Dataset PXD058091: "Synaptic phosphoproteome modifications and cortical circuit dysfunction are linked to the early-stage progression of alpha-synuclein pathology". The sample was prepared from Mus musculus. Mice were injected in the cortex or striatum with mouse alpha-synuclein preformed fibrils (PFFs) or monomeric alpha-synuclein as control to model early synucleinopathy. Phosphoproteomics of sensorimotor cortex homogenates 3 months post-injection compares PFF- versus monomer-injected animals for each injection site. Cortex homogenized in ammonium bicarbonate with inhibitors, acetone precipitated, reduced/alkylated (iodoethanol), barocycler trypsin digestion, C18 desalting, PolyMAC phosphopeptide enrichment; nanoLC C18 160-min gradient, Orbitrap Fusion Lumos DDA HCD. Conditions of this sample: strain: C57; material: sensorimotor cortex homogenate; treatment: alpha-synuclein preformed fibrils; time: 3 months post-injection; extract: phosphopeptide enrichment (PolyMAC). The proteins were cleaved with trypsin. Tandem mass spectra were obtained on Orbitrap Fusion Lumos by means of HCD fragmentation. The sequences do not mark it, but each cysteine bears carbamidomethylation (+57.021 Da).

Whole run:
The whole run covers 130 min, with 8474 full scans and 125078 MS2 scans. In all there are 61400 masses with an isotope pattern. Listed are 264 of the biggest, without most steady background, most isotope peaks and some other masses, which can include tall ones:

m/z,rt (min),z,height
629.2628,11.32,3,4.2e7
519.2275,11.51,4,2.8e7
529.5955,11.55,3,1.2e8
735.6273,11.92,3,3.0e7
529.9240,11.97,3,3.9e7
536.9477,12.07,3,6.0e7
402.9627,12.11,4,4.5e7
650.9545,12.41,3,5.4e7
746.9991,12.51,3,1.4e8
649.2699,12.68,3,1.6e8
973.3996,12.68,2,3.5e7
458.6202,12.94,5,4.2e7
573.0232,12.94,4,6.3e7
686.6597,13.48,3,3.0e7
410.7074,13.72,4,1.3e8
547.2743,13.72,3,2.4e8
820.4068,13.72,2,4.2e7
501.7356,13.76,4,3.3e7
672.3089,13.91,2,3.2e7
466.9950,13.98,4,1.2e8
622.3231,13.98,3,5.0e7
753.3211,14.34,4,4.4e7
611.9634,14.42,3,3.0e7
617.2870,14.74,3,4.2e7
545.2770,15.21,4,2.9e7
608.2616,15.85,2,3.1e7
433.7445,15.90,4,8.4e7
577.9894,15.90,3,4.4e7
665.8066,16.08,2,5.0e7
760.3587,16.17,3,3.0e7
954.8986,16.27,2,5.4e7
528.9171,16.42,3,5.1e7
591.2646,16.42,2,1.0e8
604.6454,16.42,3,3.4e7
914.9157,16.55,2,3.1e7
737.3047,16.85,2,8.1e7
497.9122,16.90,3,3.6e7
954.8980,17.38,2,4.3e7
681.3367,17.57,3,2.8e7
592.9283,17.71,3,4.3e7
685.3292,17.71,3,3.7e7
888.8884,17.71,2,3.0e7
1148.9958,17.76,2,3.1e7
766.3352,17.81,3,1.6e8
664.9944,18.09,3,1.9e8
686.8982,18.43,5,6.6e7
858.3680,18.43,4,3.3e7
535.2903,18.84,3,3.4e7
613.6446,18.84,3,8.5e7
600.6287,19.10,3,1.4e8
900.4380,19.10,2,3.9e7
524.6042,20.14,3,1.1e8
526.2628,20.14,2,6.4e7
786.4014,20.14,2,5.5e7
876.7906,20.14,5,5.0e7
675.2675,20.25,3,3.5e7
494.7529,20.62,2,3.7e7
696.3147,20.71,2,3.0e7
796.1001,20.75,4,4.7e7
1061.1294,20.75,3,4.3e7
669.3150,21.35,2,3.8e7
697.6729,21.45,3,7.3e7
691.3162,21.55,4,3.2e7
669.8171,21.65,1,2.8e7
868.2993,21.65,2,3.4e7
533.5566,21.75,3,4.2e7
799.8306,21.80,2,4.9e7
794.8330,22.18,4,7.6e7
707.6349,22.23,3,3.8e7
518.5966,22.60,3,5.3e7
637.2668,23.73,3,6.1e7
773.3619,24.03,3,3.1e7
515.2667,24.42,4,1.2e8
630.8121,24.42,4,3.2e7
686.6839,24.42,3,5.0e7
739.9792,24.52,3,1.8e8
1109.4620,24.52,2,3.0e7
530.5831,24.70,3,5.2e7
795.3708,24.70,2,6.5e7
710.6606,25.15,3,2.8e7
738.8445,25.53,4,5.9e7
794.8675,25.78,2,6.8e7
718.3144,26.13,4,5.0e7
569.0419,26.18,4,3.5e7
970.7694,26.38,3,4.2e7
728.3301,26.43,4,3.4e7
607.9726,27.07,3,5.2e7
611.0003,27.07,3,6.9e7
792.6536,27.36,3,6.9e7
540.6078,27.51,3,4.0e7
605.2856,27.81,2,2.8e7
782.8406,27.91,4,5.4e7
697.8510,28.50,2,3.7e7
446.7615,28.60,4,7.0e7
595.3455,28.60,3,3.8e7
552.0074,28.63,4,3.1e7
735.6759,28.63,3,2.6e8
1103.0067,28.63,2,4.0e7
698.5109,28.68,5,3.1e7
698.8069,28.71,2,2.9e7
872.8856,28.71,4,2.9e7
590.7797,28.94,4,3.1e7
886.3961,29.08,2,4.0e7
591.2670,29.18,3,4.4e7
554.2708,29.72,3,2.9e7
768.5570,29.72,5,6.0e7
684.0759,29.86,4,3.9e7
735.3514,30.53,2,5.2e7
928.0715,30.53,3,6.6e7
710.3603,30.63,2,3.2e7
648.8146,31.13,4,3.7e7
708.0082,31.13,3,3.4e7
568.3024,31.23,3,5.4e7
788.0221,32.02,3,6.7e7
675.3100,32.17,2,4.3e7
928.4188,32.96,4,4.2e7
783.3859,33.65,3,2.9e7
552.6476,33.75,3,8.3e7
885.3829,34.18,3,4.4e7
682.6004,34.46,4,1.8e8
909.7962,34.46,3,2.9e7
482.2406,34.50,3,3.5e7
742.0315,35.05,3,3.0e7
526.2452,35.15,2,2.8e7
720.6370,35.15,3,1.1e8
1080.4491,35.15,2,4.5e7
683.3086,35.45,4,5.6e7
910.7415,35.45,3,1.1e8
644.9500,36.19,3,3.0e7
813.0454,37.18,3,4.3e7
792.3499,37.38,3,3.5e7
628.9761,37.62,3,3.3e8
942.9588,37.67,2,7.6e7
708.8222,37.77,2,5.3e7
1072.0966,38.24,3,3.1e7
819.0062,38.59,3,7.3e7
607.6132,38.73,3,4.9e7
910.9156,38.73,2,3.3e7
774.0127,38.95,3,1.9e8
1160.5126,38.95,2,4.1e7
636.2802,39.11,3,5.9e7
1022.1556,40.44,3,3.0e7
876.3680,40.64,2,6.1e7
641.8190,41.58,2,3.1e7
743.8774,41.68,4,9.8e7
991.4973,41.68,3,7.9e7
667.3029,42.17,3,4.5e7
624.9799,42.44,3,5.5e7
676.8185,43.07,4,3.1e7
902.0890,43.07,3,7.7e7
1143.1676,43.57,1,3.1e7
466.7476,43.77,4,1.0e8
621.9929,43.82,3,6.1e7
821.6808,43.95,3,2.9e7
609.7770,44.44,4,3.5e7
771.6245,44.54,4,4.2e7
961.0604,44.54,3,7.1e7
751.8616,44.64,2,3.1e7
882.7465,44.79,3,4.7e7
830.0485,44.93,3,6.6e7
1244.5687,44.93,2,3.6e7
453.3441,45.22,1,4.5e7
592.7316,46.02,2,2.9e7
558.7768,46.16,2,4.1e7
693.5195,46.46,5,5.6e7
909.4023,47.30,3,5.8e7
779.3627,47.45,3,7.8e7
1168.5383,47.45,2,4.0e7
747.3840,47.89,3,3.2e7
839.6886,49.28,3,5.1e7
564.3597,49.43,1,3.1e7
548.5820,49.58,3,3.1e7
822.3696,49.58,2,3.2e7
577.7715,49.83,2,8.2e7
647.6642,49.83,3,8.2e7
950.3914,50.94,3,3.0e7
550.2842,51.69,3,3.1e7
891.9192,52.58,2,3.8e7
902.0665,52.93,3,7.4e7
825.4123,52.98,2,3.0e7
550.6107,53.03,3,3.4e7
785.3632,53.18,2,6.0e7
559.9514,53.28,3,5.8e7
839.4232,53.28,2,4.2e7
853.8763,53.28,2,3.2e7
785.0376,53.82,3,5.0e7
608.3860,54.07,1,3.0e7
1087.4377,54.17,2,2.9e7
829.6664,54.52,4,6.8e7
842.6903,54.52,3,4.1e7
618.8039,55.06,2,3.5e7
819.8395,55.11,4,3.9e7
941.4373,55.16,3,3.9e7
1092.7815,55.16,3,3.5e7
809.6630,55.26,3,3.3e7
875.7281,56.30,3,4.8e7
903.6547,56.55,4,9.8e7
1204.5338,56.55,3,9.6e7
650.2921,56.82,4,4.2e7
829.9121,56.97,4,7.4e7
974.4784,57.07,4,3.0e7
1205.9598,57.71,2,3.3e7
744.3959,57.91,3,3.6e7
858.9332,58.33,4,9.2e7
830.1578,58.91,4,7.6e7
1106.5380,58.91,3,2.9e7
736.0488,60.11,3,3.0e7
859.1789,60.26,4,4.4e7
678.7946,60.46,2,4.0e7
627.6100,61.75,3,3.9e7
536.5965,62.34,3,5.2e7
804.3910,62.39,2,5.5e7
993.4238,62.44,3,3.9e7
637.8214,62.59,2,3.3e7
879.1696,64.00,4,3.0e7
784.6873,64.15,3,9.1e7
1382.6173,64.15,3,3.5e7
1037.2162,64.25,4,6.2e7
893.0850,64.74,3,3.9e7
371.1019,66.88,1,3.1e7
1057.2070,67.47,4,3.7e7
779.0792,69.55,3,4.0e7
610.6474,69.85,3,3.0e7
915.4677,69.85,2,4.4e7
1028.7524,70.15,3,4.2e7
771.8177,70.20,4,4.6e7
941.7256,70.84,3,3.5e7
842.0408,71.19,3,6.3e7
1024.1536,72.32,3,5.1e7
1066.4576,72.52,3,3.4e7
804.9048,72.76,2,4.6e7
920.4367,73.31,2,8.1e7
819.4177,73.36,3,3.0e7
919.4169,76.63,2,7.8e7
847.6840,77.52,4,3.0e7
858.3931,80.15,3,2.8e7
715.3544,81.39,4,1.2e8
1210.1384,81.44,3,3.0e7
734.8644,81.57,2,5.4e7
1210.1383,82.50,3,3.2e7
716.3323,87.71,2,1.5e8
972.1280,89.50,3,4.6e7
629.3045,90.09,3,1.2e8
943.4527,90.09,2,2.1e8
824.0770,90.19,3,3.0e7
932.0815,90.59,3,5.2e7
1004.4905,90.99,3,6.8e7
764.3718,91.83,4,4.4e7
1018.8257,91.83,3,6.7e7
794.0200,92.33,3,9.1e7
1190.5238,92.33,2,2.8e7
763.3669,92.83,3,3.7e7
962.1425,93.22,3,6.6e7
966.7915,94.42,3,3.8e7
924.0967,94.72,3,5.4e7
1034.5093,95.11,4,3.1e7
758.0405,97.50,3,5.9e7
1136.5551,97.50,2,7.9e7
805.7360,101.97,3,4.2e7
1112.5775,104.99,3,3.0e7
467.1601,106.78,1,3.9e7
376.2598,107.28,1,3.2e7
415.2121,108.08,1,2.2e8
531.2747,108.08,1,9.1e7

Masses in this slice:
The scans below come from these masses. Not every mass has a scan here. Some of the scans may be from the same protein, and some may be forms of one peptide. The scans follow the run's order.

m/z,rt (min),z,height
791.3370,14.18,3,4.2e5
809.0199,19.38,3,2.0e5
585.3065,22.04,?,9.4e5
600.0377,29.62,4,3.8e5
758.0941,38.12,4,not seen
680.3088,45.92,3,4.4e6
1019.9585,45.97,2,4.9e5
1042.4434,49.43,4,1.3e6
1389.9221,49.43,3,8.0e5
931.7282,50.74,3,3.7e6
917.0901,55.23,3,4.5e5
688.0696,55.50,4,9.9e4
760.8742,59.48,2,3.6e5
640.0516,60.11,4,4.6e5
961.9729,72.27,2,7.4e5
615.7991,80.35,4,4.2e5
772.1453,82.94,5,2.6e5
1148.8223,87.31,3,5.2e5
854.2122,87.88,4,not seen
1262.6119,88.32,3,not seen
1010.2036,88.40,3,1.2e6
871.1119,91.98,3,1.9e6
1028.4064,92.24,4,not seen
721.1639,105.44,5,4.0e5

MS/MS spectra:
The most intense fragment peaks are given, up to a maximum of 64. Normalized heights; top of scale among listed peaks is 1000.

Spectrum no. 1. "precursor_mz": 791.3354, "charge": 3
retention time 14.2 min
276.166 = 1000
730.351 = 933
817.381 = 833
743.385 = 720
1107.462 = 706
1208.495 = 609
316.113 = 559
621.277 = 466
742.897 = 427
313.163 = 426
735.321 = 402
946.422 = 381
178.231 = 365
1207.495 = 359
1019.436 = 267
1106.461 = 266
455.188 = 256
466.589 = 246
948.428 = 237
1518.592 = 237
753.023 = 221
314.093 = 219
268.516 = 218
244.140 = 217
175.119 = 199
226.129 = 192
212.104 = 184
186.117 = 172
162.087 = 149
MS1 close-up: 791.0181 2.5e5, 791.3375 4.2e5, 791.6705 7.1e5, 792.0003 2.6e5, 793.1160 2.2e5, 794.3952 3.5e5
Proposed sequence: RSS[Phospho]PINSQSQTCESPNQDTR (prob. 85%) or RS[Phospho]SPINSQSQTCESPNQDTR (prob. 15%)
From: Protein unc-80 homolog (Unc80, Q8BLN6)
Fragment matches (first sequence):
175.119 y1
212.104 int. PN
226.129 b2-H2O
244.140 b2
276.166 y2
313.163 b3-H3PO4
455.188 int. PNQD
621.277 b5
730.351 y6
735.321 b6
817.381 y7
946.422 y8
1019.436 b9-H2O
1106.461 y9
1207.495 y10

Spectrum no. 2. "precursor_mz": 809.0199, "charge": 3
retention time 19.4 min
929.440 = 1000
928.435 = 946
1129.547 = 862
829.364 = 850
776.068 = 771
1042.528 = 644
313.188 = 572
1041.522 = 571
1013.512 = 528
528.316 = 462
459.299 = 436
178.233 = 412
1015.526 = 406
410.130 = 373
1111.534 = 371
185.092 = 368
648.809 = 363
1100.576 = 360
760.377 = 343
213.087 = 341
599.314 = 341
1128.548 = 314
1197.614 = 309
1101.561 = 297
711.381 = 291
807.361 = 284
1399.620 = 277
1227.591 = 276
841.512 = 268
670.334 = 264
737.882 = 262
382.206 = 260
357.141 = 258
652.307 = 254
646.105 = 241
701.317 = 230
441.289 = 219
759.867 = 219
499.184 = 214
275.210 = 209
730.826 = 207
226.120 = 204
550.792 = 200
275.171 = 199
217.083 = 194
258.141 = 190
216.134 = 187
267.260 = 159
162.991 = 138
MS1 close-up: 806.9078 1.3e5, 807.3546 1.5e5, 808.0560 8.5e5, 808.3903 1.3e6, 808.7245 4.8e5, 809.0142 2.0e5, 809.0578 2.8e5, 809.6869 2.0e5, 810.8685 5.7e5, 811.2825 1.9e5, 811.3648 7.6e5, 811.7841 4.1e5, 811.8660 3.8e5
Proposed sequence: no peptide assigned

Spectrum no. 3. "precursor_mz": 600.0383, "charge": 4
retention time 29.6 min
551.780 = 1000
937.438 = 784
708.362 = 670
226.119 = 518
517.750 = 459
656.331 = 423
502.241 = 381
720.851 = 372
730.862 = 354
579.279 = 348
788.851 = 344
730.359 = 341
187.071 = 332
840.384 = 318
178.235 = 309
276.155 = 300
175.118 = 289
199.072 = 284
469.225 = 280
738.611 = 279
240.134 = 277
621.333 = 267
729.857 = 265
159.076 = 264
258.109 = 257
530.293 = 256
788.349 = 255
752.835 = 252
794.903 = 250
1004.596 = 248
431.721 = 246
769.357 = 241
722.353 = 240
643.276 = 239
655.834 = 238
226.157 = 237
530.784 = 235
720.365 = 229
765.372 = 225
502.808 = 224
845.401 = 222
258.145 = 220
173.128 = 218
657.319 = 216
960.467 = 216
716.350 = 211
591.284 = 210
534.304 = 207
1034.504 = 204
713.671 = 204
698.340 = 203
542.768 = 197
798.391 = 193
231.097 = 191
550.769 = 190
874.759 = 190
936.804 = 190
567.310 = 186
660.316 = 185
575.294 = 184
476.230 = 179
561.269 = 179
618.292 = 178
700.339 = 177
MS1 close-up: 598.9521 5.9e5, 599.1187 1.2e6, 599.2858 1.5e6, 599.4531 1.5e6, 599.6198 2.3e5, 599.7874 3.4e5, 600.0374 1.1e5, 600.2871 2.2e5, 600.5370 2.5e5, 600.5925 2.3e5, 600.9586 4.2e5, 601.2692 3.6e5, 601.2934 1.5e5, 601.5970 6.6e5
Proposed sequence: KPLST[Phospho]PGFHNSEEAISSSGSKR selected as M+1 (prob. 40%) or KPLS[Phospho]TPGFHNSEEAISSSGSKR selected as M+1 (prob. 20%) or KPLSTPGFHNS[Phospho]EEAISSSGSKR selected as M+1 (prob. 10%)
From: Centrosomal protein of 170 kDa (Cep170, Q6A065), if the peptide is right
Fragment matches (first sequence):
175.118 y1
226.157 b2
534.304 y5
575.294 parent-H3PO4^4
621.333 y6
708.362 y7
752.835 b13^2
788.349 b14^2
788.851 b14^2 M+1

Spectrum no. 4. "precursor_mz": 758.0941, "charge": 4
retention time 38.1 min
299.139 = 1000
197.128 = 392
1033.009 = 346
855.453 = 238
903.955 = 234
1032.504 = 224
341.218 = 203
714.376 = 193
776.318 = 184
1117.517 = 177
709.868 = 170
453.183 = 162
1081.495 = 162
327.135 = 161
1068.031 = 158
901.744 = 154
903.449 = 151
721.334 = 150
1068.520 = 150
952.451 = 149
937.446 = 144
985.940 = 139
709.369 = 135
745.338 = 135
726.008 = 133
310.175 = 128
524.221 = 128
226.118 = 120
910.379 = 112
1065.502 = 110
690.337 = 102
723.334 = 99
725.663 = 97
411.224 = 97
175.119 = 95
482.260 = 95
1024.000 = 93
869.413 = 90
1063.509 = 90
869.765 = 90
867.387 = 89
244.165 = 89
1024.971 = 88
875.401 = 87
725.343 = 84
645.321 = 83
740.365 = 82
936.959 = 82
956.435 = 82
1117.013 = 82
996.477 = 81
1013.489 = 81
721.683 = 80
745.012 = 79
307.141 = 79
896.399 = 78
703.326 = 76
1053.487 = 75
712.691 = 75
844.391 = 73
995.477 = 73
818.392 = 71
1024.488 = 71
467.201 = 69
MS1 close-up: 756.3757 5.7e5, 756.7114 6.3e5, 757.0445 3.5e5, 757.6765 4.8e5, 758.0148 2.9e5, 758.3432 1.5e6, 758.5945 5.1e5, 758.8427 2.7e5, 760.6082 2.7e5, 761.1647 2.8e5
Proposed sequence: YYGGGGGGGAAGGGSPGDKAEGRAS[Phospho]PLYATYK (prob. 90%)
From: Brain-enriched guanylate kinase-associated protein (Begain, Q68EF6)
Fragment matches:
299.139 a2
310.175 y2
327.135 b2
411.224 y3
482.260 y4
645.321 y5
721.334 y21^3
745.012 y22^3
745.338 y13-NH3^2
855.453 y7
875.401 y15^2
901.744 y30^3
903.449 y17-H3PO4^2
903.955 y17-H3PO4^2 M+1
952.451 y17^2
1024.488 y19^2
1032.504 y21-H3PO4^2
1033.009 y21-H3PO4^2 M+1
1068.031 y22-H3PO4^2
1081.495 y21^2
1117.013 y22^2
1117.517 y22^2 M+1

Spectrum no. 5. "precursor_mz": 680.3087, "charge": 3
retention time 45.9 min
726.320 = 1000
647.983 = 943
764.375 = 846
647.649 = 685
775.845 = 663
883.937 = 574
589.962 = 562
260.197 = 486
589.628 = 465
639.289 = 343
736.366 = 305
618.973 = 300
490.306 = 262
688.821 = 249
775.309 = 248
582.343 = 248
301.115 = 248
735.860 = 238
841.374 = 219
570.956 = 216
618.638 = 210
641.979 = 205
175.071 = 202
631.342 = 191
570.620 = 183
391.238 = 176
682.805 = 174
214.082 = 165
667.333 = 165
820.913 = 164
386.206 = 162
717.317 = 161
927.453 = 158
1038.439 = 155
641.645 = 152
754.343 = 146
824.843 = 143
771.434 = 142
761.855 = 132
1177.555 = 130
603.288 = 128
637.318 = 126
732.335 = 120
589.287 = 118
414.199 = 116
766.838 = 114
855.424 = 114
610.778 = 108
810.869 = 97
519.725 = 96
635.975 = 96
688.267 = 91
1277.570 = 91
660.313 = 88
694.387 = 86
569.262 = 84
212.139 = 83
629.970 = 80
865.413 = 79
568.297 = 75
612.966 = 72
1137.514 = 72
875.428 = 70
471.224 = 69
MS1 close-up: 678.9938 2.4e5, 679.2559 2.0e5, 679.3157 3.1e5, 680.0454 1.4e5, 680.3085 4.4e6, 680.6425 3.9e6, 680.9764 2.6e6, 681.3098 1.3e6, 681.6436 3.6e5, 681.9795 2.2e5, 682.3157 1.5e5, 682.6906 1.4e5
Proposed sequence: SSGS[Phospho]LGHRPSQEMDVMLK (prob. 99%)
From: Centrosomal protein of 170 kDa (Cep170, Q6A065)
Fragment matches:
175.071 b2
214.082 b3-H2O
260.197 y2
301.115 b4-H3PO4
391.238 y3
414.199 b5-H3PO4
471.224 b6-H3PO4
490.306 y4
589.287 y10^2
603.288 b12-H3PO4^2
647.649 parent-H3PO4^3
647.983 parent-H3PO4^3 M+1
667.333 y11^2
726.320 b14-H3PO4^2
735.860 y12^2
736.366 y6
764.375 y13^2
775.309 b14^2
820.913 y14^2
824.843 b15^2
841.374 b16-H3PO4^2
855.424 y15-H3PO4^2
865.413 y7
883.937 y16-H3PO4^2
927.453 y17-H3PO4^2
1177.555 y10

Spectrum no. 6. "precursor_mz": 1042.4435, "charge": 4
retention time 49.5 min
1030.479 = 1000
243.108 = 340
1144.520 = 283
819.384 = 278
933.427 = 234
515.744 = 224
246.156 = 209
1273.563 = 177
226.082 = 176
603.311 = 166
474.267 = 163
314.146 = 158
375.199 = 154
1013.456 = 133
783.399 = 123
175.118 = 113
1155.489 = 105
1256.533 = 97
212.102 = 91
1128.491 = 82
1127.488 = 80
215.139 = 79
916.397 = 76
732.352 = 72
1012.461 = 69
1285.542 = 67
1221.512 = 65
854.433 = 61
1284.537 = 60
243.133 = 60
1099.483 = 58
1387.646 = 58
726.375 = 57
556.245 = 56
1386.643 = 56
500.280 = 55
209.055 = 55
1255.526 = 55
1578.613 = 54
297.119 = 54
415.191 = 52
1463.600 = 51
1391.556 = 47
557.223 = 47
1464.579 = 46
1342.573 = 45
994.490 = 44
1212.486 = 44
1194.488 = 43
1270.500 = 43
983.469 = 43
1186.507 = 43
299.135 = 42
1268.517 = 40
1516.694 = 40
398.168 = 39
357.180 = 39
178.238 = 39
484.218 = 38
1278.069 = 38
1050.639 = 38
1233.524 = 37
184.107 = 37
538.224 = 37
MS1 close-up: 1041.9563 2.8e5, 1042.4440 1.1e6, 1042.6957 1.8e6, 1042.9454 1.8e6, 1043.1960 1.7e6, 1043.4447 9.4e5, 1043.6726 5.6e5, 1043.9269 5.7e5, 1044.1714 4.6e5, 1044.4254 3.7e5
Proposed sequence: NQATSASSEKDNDDDQS[Phospho]DKGTYTIELENPNSEEVEAR (prob. 45%) or NQATSASSEKDNDDDQSDKGTYT[Phospho]IELENPNSEEVEAR (prob. 25%) or NQATSASSEKDNDDDQSDKGT[Phospho]YTIELENPNSEEVEAR (prob. 20%)
From: Centrosomal protein of 170 kDa (Cep170, Q6A065)
Fragment matches (first sequence):
175.118 y1
184.107 int. NP-CO
212.102 int. NP
215.139 int. TI
226.082 b2-NH3
243.108 b2
243.133 int. IE
246.156 y2
297.119 b3-NH3
299.135 int. PNS
314.146 b3
375.199 y3
398.168 b4-NH3
415.191 b4
474.267 y4
484.218 b5-H2O
515.744 y9^2
557.223 int. PNSEE
603.311 y5
732.352 y6
819.384 y7
916.397 y8-NH3
933.427 y8
1012.461 y9-H2O
1013.456 y9-NH3
1030.479 y9
1127.488 y10-NH3
1128.491 y10-NH3 M+1
1144.520 y10
1233.524 b12
1256.533 y11-NH3
1273.563 y11
1386.643 y12
1387.646 y12 M+1
1463.600 b14
1578.613 b15

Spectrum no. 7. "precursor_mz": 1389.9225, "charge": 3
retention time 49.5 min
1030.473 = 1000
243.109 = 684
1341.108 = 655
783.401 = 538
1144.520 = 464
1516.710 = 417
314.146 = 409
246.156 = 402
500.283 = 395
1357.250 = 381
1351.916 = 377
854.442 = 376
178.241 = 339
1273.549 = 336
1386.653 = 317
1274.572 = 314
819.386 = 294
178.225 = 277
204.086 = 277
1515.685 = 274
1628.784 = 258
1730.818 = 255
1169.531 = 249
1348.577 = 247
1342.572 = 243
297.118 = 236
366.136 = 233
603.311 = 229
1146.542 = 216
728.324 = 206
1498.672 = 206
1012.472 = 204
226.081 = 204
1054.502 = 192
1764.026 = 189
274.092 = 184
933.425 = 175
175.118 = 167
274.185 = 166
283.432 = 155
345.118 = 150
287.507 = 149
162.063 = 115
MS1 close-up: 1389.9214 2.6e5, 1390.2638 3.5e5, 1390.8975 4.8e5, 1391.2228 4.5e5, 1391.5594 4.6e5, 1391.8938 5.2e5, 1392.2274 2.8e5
Proposed sequence: NQATSASSEKDNDDDQS[Phospho]DKGTYTIELENPNSEEVEAR selected as M+1 (prob. 25%) or NQATSASSEKDNDDDQSDKGT[Phospho]YTIELENPNSEEVEAR selected as M+1 (prob. 15%) or NQATS[Phospho]ASSEKDNDDDQSDKGTYTIELENPNSEEVEAR selected as M+1 (prob. 10%) or NQATSAS[Phospho]SEKDNDDDQSDKGTYTIELENPNSEEVEAR selected as M+1 (prob. 10%)
From: Centrosomal protein of 170 kDa (Cep170, Q6A065), if the peptide is right
Fragment matches (first sequence):
175.118 y1
226.081 b2-NH3
243.109 b2
246.156 y2
297.118 b3-NH3
314.146 b3
603.311 y5
819.386 y7
933.425 y8
1012.472 y9-H2O
1030.473 y9
1144.520 y10
1273.549 y11
1348.577 b13
1386.653 y12
1498.672 y13-NH3
1515.685 y13
1628.784 y14

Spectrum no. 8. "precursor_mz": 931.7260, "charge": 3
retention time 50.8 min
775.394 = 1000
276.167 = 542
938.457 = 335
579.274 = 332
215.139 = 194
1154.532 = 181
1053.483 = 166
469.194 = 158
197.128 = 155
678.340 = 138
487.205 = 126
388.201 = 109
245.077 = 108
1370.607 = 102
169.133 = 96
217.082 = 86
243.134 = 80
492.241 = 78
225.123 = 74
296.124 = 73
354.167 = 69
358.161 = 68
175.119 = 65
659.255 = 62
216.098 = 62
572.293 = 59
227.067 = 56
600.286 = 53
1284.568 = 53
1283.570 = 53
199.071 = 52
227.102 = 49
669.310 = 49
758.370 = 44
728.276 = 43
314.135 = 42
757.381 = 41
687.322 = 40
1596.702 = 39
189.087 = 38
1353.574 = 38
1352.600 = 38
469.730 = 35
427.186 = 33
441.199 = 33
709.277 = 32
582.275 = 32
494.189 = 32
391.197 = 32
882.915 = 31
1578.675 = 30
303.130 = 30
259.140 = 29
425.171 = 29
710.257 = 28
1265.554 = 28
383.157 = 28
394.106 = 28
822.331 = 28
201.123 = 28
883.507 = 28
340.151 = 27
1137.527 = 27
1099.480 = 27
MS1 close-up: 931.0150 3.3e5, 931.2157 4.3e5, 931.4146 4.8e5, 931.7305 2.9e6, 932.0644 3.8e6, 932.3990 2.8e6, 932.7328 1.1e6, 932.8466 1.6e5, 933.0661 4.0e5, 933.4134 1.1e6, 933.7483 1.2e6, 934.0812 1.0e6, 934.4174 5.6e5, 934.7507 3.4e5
Proposed sequence: EIEDLSQSQS[Phospho]PESETDYPVSTDTR (prob. 80%) or EIEDLSQS[Phospho]QSPESETDYPVSTDTR (prob. 20%)
From: Neurobeachin (Nbea, Q9EPN1)
Fragment matches (first sequence):
169.133 int. PV-CO
175.119 y1
189.087 int. ST
197.128 int. PV
199.071 int. ES-H2O
201.123 int. LS
215.139 a2
216.098 int. SQ
217.082 int. ES
225.123 b2-H2O
227.067 int. ED-H2O
227.102 int. PE
243.134 b2
245.077 int. ED
259.140 y2-NH3
276.167 y2
296.124 int. PES-H2O
303.130 int. SQS
314.135 int. PES
340.151 int. IED-H2O
354.167 b3-H2O
358.161 int. IED
388.201 y7^2
391.197 y3
469.194 b4-H2O
469.730 y8^2
487.205 b4
492.241 y4
572.293 a5
579.274 y5
582.275 b5-H2O
600.286 b5
659.255 int. PESETD
669.310 b6-H2O
678.340 y6
687.322 b6
757.381 y7-H2O
758.370 y7-NH3
775.394 y7
938.457 y8
1053.483 y9
1154.532 y10
1265.554 y11-H2O
1283.570 y11
1284.568 y11 M+1
1352.600 y12-H2O
1353.574 y12-NH3
1370.607 y12
1596.702 y14

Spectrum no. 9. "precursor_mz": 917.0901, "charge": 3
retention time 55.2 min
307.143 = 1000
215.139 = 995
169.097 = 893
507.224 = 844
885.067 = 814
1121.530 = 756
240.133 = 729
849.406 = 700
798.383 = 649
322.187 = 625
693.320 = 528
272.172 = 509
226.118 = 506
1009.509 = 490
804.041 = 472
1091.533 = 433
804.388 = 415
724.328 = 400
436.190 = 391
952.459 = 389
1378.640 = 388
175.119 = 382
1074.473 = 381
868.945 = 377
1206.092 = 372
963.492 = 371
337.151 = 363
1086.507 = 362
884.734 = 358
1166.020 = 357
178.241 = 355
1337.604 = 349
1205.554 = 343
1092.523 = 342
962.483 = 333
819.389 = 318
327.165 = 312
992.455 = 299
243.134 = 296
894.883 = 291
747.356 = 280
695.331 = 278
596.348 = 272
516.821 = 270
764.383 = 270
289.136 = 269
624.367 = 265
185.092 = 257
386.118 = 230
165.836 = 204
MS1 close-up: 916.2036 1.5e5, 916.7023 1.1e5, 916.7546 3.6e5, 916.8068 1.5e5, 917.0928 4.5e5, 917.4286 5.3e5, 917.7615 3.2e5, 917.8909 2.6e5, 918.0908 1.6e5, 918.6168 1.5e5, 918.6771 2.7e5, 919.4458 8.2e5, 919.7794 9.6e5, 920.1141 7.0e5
Proposed sequence: LEPAASSLS[Phospho]PDHKNMEIGVSVAECK (prob. 65%) or LEPAAS[Phospho]SLSPDHKNMEIGVSVAECK (prob. 15%) or LEPAASS[Phospho]LSPDHKNMEIGVSVAECK (prob. 10%)
From: PALM2-AKAP2 fusion protein (Pakap, O54931)
Fragment matches (first sequence):
215.139 a2
240.133 int. PAA
243.134 b2
307.143 y2
327.165 int. PAAS
436.190 y3
507.224 y4
693.320 y6
849.406 y8
962.483 y9
963.492 y9 M+1
1091.533 y10
1205.554 y22^2

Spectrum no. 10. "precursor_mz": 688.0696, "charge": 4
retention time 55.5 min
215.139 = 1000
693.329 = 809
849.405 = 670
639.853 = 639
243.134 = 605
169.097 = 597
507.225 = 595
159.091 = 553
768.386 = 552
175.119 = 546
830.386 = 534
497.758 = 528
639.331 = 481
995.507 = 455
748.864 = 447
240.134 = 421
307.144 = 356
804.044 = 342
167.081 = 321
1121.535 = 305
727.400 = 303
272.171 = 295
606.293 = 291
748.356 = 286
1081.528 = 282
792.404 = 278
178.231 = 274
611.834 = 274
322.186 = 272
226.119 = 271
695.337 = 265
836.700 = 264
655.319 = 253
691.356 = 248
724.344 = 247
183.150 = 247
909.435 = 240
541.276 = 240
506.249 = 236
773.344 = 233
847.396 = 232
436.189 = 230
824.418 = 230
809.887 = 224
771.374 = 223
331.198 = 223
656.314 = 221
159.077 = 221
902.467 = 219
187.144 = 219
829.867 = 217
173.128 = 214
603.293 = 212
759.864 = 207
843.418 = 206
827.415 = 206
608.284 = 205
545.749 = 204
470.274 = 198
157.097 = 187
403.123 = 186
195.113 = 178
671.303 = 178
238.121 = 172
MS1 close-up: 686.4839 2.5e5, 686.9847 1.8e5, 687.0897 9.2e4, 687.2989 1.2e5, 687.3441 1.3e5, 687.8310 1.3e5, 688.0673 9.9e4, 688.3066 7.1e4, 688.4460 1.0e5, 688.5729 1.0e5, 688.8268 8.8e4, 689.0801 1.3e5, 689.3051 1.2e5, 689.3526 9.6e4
Proposed sequence: LEPAASSLS[Phospho]PDHKNMEIGVSVAECK (prob. 60%) or LEPAASS[Phospho]LSPDHKNMEIGVSVAECK (prob. 15%) or LEPAAS[Phospho]SLSPDHKNMEIGVSVAECK (prob. 10%)
From: PALM2-AKAP2 fusion protein (Pakap, O54931)
Fragment matches (first sequence):
215.139 a2
240.134 int. PAA
243.134 b2
307.144 y2
436.189 y3
507.225 y4
606.293 y5
656.314 b7
693.329 y6
724.344 y13-NH3^2
748.356 b21^3
792.404 y7
804.044 y22^3
829.867 b15^2
849.405 y8

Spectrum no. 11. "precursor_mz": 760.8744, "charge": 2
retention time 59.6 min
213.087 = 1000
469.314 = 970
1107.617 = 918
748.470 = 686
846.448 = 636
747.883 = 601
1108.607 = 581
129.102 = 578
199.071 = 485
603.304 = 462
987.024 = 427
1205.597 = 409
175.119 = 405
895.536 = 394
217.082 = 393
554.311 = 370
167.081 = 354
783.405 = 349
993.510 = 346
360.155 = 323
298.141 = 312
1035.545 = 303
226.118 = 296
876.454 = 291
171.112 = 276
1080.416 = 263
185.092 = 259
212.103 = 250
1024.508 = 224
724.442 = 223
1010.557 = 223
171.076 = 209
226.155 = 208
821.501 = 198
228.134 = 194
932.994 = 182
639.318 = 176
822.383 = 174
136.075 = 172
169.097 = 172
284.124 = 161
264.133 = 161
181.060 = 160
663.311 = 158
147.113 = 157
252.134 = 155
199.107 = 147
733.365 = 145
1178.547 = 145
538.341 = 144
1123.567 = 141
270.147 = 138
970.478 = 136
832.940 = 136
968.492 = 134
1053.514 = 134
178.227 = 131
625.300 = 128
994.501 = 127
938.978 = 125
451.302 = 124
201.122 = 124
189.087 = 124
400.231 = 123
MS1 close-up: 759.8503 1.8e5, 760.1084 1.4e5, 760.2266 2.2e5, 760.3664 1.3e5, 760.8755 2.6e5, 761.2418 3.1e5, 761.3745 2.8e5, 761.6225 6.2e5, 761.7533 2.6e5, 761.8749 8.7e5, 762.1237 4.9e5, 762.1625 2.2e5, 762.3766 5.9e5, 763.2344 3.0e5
Proposed sequence: ESVPDFPLS[Phospho]PPKK (prob. 99%)
From: Stathmin (Stmn1, P54227)
Fragment matches:
129.102 y1-H2O
147.113 y1
189.087 a2
199.071 b2-H2O
217.082 b2
298.141 b3-H2O
360.155 int. PDF
451.302 y4-H2O
469.314 y4
554.311 y10-H3PO4^2
603.304 y10^2
748.470 y7-H3PO4
846.448 y7
895.536 y8-H3PO4
993.510 y8
1107.617 y10-H3PO4
1205.597 y10

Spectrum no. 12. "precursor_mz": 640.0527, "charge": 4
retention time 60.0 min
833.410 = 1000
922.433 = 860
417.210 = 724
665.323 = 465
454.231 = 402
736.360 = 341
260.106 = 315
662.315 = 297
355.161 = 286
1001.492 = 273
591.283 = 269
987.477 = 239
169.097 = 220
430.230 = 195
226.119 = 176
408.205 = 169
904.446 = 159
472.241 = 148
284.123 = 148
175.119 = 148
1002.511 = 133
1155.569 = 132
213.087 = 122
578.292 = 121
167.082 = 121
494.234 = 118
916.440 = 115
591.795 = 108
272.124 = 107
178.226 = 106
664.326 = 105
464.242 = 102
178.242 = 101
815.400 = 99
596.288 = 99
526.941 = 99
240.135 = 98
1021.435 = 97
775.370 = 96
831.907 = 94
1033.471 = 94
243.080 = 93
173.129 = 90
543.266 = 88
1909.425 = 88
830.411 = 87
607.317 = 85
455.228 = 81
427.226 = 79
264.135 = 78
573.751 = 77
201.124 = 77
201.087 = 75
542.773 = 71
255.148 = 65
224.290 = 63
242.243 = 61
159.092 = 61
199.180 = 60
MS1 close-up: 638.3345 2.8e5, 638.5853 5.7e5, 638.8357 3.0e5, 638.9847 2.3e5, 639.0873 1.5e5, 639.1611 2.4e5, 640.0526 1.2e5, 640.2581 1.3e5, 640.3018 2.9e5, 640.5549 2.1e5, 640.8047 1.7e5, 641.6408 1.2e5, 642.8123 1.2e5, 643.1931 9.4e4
Proposed sequence: AAETVPDLPS[Phospho]PPTEAPAPASNTSTR (prob. 85%) or AAETVPDLPSPPT[Phospho]EAPAPASNTSTR (prob. 5%)
From: TOM1-like protein 2 (Tom1l2, Q5SRX1)
Fragment matches (first sequence):
169.097 int. AP
173.129 int. TV-CO
175.119 y1
201.087 int. AE
201.124 int. TV
213.087 int. PD
240.135 int. APA
272.124 b3
355.161 b4-H2O
408.205 y8-H2O^2
417.210 y8^2
454.231 b5-H2O
464.242 y4
472.241 b5
578.292 y5
665.323 y6
736.360 y7
815.400 y8-H2O
831.907 y17-H3PO4^2
833.410 y8
904.446 y9
1001.492 y10

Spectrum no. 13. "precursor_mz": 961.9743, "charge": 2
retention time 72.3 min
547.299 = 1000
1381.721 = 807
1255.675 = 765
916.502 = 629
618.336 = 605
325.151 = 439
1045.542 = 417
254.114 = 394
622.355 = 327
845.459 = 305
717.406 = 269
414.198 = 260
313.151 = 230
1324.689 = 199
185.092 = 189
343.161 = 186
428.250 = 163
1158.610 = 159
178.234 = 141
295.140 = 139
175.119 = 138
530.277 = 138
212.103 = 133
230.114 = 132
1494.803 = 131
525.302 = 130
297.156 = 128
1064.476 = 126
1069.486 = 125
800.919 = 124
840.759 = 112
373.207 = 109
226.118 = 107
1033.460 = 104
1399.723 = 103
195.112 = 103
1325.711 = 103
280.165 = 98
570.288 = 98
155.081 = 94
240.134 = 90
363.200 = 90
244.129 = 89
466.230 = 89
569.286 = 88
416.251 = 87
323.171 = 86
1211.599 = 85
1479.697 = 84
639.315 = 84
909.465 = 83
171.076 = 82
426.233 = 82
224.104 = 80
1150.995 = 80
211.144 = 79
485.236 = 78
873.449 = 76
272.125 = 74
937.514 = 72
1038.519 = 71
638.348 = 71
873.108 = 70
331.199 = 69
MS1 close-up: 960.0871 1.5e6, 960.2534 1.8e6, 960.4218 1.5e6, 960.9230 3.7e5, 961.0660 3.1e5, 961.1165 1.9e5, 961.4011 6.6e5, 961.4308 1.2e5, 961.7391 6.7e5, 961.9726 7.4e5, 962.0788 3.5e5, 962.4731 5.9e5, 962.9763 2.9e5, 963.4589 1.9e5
Proposed sequence: AASTLGS[Phospho]PLEAQVAPGFAR (prob. 99%)
From: Brain-enriched guanylate kinase-associated protein (Begain, Q68EF6)
Fragment matches:
155.081 int. PG
175.119 y1
211.144 int. PL
212.103 b3-H2O
226.118 int. APG
230.114 b3
313.151 b4-H2O
373.207 int. ASTL
426.233 b5-H2O
530.277 y5-NH3
547.299 y5
570.288 b7-H3PO4
618.336 y6
638.348 int. PLEAQV
717.406 y7
845.459 y8
909.465 b10-H3PO4
916.502 y9
1045.542 y10
1158.610 y11
1255.675 y12
1324.689 y13-H3PO4
1381.721 y14-H3PO4
1479.697 y14
1494.803 y15-H3PO4

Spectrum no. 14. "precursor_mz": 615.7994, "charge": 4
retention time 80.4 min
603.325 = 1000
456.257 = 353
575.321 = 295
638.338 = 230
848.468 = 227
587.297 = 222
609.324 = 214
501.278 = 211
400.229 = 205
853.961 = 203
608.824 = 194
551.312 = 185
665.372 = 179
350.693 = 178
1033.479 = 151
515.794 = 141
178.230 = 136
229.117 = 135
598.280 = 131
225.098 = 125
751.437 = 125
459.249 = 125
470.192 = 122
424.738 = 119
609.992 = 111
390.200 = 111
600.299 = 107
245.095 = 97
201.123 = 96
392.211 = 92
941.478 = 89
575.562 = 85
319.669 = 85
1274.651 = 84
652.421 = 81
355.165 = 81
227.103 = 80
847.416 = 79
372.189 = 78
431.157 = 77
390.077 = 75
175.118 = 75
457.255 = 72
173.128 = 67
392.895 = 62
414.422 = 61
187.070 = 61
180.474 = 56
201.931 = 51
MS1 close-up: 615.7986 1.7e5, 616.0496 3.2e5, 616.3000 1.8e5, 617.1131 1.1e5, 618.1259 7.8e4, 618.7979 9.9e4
Proposed sequence: RGIEFPM[Oxidation]ADLDALS[Phospho]PIHTPQR (prob. 99%)
From: TOM1-like protein 2 (Tom1l2, Q5SRX1)
Fragment matches:
175.118 y1
187.070 int. AD
201.123 int. DL-CO
229.117 int. DL
245.095 int. PM[Oxidation]
319.669 y5^2
350.693 b6^2
372.189 int. IEF-H2O
390.200 int. IEF
400.229 y3
424.738 y7^2
431.157 int. PM[Oxidation]AD
456.257 b4
459.249 y8-H3PO4^2
501.278 y4
515.794 y9-H3PO4^2
551.312 y10-H3PO4^2
600.299 y10^2
603.325 b5
608.824 y11-H3PO4^2
609.324 y11-H3PO4^2 M+1
638.338 y5
665.372 y12-H3PO4^2
847.416 b7
848.468 y7
1033.479 b9

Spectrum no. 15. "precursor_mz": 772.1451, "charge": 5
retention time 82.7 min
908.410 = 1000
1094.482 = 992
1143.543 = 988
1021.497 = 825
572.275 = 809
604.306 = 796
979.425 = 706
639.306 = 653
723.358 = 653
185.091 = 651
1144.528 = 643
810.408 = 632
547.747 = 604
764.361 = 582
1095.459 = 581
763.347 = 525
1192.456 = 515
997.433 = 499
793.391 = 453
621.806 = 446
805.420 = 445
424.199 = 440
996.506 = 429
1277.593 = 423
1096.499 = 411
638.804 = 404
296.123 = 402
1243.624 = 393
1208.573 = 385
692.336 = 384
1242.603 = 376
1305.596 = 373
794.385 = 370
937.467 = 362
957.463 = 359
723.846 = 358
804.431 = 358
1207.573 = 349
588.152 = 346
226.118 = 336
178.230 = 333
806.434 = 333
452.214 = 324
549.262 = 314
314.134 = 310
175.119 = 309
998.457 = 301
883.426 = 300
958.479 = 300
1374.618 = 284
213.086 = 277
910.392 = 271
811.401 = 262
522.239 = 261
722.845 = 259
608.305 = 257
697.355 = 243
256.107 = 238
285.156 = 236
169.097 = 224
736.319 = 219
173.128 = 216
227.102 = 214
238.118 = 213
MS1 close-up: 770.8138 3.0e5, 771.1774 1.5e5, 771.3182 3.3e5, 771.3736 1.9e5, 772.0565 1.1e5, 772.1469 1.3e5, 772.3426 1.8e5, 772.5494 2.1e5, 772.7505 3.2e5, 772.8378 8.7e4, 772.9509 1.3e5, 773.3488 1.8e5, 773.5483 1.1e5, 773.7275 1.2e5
Proposed sequence: VGGAKPAGGDFGEVLNSTANATSTMTTEPPPEQMTES[Phospho]P (prob. 55%)
From: Tumor protein D52 (Tpd52, Q62393), if the peptide is right
Fragment matches:
185.091 y2-H3PO4
226.118 int. PAG
285.156 b4
314.134 y3-H3PO4
452.214 int. PPEQ
549.262 int. PPPEQ
572.275 b13^2
621.806 b14^2
793.391 b10-NH3
810.408 b10
957.463 b11
996.506 b12-H2O
997.433 y9-H3PO4
1094.482 y10-H3PO4
1143.543 b13
1192.456 y10
1242.603 b14

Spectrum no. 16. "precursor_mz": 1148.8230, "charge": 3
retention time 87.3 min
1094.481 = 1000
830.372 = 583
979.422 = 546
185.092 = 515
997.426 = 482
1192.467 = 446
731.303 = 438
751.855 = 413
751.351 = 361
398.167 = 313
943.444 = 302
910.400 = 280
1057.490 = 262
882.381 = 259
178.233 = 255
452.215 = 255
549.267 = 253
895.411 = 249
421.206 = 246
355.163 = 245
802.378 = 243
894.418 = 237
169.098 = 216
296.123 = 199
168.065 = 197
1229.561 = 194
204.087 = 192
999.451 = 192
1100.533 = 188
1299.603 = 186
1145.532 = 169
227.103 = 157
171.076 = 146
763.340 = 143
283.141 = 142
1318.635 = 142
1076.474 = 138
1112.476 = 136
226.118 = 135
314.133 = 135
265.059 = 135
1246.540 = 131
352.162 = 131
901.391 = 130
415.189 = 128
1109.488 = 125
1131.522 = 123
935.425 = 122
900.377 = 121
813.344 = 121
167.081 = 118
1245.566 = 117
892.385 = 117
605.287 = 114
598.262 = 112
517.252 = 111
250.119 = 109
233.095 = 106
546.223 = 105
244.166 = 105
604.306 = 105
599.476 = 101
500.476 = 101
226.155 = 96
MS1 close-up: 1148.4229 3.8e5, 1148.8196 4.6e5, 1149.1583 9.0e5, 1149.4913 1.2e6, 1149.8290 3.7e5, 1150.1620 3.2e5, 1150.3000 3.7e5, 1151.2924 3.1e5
Proposed sequence: PAGGDFGEVLNSTANATSTMTTEPPPEQMTES[Phospho]P (prob. 98%)
From: Tumor protein D52 (Tpd52, Q62393)
Fragment matches:
169.098 b2
185.092 y2-H3PO4
226.118 b3
227.103 int. EP
233.095 int. TM
265.059 y2-H2O
283.141 b4
314.133 y3-H3PO4
355.163 int. PEQ
398.167 b5
415.189 y4-H3PO4
421.206 int. EPPP
452.215 int. PPEQ
546.223 y5-H3PO4
549.267 int. PPPEQ
731.303 b8
802.378 a9
830.372 b9
900.377 y8-H3PO4
943.444 b10
997.426 y9-H3PO4
1057.490 b11
1094.481 y10-H3PO4
1192.467 y10
1245.566 b13
1299.603 b14-NH3

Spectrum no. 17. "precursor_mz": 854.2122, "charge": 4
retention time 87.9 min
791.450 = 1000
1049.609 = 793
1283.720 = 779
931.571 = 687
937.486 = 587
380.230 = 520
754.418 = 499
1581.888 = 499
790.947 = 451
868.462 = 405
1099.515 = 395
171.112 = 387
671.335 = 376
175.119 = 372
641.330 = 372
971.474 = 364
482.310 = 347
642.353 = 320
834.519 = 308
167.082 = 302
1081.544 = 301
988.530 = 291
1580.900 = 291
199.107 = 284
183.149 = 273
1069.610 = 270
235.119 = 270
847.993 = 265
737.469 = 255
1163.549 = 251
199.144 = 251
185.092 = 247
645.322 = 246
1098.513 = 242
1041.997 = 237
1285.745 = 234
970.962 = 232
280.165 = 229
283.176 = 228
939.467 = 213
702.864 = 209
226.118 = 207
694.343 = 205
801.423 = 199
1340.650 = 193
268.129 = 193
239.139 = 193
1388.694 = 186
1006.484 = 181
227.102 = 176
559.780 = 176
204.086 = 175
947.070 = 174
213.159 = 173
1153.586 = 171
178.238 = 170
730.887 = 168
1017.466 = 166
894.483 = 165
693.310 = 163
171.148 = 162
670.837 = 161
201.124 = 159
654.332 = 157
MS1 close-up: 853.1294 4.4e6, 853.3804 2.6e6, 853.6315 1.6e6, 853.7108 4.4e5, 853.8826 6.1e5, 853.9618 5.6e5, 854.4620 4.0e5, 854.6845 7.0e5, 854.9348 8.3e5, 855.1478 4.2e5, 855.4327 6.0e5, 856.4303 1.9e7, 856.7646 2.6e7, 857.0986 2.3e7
Proposed sequence: NIRQEINS[Phospho]PTSTVVVIPSIPHPSLNHGLLAK selected as M+2 (prob. 40%) or NIRQEINSPTS[Phospho]TVVVIPSIPHPSLNHGLLAK selected as M+2 (prob. 10%) or NIRQEINSPTST[Phospho]VVVIPSIPHPSLNHGLLAK selected as M+2 (prob. 5%)
From: Neurobeachin (Nbea, Q9EPN1), if the peptide is right
Fragment matches (first sequence):
201.124 y2-NH3
641.330 b5
754.418 b6
790.947 y15^2
791.450 y15^2 M+1
868.462 b7
937.486 b8-H3PO4
1049.609 y10
1283.720 y12
1580.900 y15

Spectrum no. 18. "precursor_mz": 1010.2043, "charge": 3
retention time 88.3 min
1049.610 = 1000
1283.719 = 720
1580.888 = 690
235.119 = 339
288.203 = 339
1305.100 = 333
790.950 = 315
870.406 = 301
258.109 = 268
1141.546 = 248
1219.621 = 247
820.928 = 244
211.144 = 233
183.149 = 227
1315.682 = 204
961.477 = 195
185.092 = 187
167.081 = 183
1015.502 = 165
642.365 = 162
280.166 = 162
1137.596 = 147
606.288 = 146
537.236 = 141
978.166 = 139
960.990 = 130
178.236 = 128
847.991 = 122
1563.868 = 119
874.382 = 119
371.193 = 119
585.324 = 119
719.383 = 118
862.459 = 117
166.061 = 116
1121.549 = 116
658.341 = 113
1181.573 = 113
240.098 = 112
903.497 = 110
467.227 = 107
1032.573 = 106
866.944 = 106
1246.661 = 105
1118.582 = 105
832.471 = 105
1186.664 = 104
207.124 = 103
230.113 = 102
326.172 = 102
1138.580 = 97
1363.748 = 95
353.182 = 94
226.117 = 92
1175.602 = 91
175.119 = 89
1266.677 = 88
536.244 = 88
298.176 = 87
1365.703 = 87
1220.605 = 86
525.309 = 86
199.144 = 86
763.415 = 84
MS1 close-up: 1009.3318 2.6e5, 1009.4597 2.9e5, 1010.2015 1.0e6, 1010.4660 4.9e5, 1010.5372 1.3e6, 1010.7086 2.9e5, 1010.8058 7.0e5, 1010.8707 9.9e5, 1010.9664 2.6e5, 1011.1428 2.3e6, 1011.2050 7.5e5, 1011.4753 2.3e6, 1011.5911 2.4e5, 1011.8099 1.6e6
Proposed sequence: QEINS[Phospho]PTSTVVVIPSIPHPSLNHGLLAK (prob. 75%) or QEINSPTS[Phospho]TVVVIPSIPHPSLNHGLLAK (prob. 5%) or QEINSPT[Phospho]STVVVIPSIPHPSLNHGLLAK (prob. 5%)
From: Neurobeachin (Nbea, Q9EPN1)
Fragment matches (first sequence):
230.113 a2
240.098 b2-H2O
258.109 b2
280.166 int. IPS-H2O
298.176 int. IPS
353.182 b3-H2O
371.193 b3
467.227 b4-H2O
525.309 y10^2
585.324 y11-NH3^2
642.365 y12^2
790.950 y15^2
1049.610 y10
1138.580 b11-H3PO4
1186.664 y11
1283.719 y12
1563.868 y15-NH3
1580.888 y15

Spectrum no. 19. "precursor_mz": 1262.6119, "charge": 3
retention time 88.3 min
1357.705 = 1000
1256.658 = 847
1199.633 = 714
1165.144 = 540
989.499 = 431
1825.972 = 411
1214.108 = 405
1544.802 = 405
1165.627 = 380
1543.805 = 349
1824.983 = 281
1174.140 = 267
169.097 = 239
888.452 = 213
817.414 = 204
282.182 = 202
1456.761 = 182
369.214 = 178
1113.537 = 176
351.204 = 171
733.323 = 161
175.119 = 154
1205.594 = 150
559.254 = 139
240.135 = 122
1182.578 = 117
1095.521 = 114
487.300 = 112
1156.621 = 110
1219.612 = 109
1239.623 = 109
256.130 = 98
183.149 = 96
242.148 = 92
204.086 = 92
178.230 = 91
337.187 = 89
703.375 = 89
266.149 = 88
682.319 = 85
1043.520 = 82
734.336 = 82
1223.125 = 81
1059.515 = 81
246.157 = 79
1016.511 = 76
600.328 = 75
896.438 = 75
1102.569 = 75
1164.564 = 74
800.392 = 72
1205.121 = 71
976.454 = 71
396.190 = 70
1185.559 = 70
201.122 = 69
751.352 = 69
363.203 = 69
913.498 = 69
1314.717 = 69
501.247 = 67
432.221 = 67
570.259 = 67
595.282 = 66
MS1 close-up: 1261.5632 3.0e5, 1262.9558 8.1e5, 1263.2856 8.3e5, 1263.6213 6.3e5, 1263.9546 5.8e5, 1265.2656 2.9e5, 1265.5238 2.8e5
Proposed sequence: TTAGTYSS[Phospho]PPPASYSTLQAPALSVTGPITANSEQIAR (prob. 45%) or TTAGTYS[Phospho]SPPPASYSTLQAPALSVTGPITANSEQIAR (prob. 15%) or TTAGTYSSPPPASY[Phospho]STLQAPALSVTGPITANSEQIAR (prob. 5%) or TTAGT[Phospho]YSSPPPASYSTLQAPALSVTGPITANSEQIAR (prob. 5%)
From: TOM1-like protein 2 (Tom1l2, Q5SRX1), if the peptide is right
Fragment matches (first sequence):
169.097 int. PA
175.119 y1
201.122 int. LS
240.135 int. APA
242.148 int. LQ
246.157 y2
256.130 b3-H2O
266.149 int. PPA
282.182 int. PAL
363.203 int. PPPA
369.214 int. PALS
487.300 y4
595.282 b6
600.328 y11^2
703.375 y6
800.392 y7-NH3
817.414 y7
888.452 y8
989.499 y9
1102.569 y10
1113.537 b12-H3PO4
1199.633 y11
1239.623 y12-NH3
1256.658 y12
1357.705 y13
1456.761 y14
1543.805 y15
1544.802 y15 M+1
1824.983 y18
1825.972 y18 M+1

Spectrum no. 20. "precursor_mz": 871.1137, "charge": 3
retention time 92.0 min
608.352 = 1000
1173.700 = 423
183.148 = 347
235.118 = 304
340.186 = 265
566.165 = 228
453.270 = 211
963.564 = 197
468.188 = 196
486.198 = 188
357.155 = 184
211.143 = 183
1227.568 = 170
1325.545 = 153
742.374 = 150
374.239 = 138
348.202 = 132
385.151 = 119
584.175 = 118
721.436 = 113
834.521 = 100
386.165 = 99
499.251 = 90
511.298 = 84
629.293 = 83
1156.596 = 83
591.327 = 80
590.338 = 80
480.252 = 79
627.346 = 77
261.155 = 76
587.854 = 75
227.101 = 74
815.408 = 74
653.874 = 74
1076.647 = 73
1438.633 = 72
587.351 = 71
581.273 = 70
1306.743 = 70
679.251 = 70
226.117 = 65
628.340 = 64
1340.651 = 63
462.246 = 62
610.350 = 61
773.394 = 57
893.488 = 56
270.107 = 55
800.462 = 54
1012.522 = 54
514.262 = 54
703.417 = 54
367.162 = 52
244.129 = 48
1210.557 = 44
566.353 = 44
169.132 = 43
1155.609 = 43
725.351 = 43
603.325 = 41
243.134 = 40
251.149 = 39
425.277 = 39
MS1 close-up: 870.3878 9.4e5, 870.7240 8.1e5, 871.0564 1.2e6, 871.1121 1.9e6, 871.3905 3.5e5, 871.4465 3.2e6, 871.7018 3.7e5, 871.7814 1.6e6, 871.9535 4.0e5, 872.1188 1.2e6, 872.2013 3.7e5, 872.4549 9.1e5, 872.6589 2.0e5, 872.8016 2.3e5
Proposed sequence: [Gln->pyro-Glu]-QGS[Phospho]FTIDKPSSNIPIELIPHINK (prob. 85%) or [Gln->pyro-Glu]-QGSFT[Phospho]IDKPSSNIPIELIPHINK (prob. 15%)
From: Centrosomal protein of 170 kDa (Cep170, Q6A065)
Fragment matches (first sequence):
183.148 int. IP-CO
211.143 int. IP
235.118 int. PH
243.134 int. IE
244.129 y2-NH3
251.149 int. HI
261.155 y2
340.186 int. PIE
348.202 int. IPH
374.239 y3
385.151 b4-H3PO4
386.165 int. PSSN
453.270 int. IPIE
462.246 int. PHIN
486.198 b5-H3PO4
499.251 int. PSSNI
511.298 y4
566.165 b5-H2O
566.353 int. PIELI
584.175 b5
587.351 y10^2
587.854 y10^2 M+1
591.327 y5-NH3
608.352 y5
679.251 b6-H2O
721.436 y6
834.521 y7
963.564 y8
1076.647 y9
1173.700 y10
1227.568 b12-H3PO4
1325.545 b12
1340.651 b13-H3PO4
1438.633 b13

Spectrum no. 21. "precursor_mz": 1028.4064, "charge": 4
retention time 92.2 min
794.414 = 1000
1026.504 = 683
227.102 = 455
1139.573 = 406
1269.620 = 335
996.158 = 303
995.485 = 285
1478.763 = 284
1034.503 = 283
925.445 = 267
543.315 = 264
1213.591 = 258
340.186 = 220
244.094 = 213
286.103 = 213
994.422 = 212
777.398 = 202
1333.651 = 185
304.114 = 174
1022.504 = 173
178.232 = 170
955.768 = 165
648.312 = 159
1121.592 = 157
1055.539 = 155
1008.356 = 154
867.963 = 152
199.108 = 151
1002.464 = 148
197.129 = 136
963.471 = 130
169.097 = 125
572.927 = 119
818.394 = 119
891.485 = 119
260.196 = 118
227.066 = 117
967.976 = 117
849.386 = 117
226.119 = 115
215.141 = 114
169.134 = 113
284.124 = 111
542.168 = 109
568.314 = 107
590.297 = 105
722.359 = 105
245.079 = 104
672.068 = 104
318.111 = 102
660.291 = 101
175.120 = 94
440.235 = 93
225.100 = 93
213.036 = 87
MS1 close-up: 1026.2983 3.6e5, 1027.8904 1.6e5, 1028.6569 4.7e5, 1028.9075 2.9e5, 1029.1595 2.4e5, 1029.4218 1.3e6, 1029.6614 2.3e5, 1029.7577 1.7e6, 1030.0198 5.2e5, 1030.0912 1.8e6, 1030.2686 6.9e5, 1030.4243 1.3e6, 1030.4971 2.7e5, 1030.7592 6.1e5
Proposed sequence: DQCCSGKGDMS[Phospho]DEDDENEFFDAPEIITMPENLGHK (prob. 55%) or DQCCS[Phospho]GKGDMSDEDDENEFFDAPEIITMPENLGHK (prob. 5%)
From: Oxysterol-binding protein 1 (Osbp, Q3B7Z2), if the peptide is right
Fragment matches (first sequence):
227.066 b2-NH3
244.094 b2
284.124 int. DAP
340.186 y6-H2O^2
568.314 y5
648.312 int. PENLGH
777.398 y7-NH3
794.414 y7
925.445 y8
1008.356 b9
1026.504 y9
1121.592 y10-H2O
1139.573 y10
1478.763 y13

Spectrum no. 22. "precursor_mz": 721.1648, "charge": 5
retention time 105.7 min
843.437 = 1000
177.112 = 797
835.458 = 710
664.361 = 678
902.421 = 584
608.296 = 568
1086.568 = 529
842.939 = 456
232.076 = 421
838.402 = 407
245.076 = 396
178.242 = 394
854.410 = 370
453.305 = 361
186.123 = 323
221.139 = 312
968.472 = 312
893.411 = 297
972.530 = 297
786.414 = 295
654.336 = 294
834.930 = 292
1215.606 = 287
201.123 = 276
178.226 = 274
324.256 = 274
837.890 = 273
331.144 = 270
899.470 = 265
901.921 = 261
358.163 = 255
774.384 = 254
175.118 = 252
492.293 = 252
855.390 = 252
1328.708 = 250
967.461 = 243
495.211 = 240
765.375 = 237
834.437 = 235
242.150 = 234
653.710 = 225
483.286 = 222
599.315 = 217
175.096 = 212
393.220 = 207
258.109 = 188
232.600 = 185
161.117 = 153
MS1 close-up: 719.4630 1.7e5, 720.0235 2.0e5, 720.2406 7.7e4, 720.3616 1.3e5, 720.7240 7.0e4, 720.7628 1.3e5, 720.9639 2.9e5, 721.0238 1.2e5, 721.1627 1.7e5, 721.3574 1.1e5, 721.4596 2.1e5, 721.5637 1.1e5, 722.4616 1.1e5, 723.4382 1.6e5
Proposed sequence: no peptide assigned

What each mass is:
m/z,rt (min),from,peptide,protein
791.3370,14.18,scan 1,RSS[Phospho]PINSQSQTCESPNQDTR (site uncertain),Unc80
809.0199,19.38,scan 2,unassigned,-
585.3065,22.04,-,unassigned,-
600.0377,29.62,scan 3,KPLST[Phospho]PGFHNSEEAISSSGSKR selected as M+1 (only a guess),"Cep170, if the peptide is right"
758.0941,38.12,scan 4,YYGGGGGGGAAGGGSPGDKAEGRAS[Phospho]PLYATYK,Begain
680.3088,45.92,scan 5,SSGS[Phospho]LGHRPSQEMDVMLK,Cep170
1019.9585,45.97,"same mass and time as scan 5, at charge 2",SSGS[Phospho]LGHRPSQEMDVMLK,Cep170
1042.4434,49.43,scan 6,NQATSASSEKDNDDDQS[Phospho]DKGTYTIELENPNSEEVEAR (site uncertain),Cep170
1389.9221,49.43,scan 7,NQATSASSEKDNDDDQS[Phospho]DKGTYTIELENPNSEEVEAR selected as M+1 (only a guess),"Cep170, if the peptide is right"
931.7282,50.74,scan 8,EIEDLSQSQS[Phospho]PESETDYPVSTDTR (site uncertain),Nbea
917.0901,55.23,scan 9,LEPAASSLS[Phospho]PDHKNMEIGVSVAECK (site uncertain),Pakap
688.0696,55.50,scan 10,LEPAASSLS[Phospho]PDHKNMEIGVSVAECK (site uncertain),Pakap
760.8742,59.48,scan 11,ESVPDFPLS[Phospho]PPKK,Stmn1
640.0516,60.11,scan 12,AAETVPDLPS[Phospho]PPTEAPAPASNTSTR (site uncertain),Tom1l2
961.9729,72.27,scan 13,AASTLGS[Phospho]PLEAQVAPGFAR,Begain
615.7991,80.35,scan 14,RGIEFPM[Oxidation]ADLDALS[Phospho]PIHTPQR,Tom1l2
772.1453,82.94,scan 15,VGGAKPAGGDFGEVLNSTANATSTMTTEPPPEQMTES[Phospho]P (uncertain),"Tpd52, if the peptide is right"
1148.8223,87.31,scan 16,PAGGDFGEVLNSTANATSTMTTEPPPEQMTES[Phospho]P,Tpd52
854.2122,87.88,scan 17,NIRQEINS[Phospho]PTSTVVVIPSIPHPSLNHGLLAK selected as M+2 (only a guess),"Nbea, if the peptide is right"
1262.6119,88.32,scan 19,TTAGTYSS[Phospho]PPPASYSTLQAPALSVTGPITANSEQIAR (only a guess),"Tom1l2, if the peptide is right"
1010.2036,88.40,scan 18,QEINS[Phospho]PTSTVVVIPSIPHPSLNHGLLAK (site uncertain),Nbea
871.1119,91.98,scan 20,[Gln->pyro-Glu]-QGS[Phospho]FTIDKPSSNIPIELIPHINK (site uncertain),Cep170
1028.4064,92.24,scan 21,DQCCSGKGDMS[Phospho]DEDDENEFFDAPEIITMPENLGHK (uncertain),"Osbp, if the peptide is right"
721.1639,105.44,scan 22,unassigned,-

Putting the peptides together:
- Scans 4 and 13: 2 peptides of Brain-enriched guanylate kinase-associated protein (Begain, Q68EF6). These scans cover residues 351-369 and 449-480 of its 600 residues.
- Scans 5, 6 and 20: 3 peptides of Centrosomal protein of 170 kDa (Cep170, Q6A065). These scans cover residues 460-514 and 827-849 of its 1588 residues. Scans 3 and 7 may belong here too.
- Scans 8 and 18: 2 peptides of Neurobeachin (Nbea, Q9EPN1). These scans cover residues 992-1015 and 1592-1619 of its 2936 residues. Scan 17 may belong here too.
- Scans 12 and 14: 2 peptides of TOM1-like protein 2 (Tom1l2, Q5SRX1). These scans cover residues 147-167 and 470-494 of its 507 residues. Scan 19 may belong here too.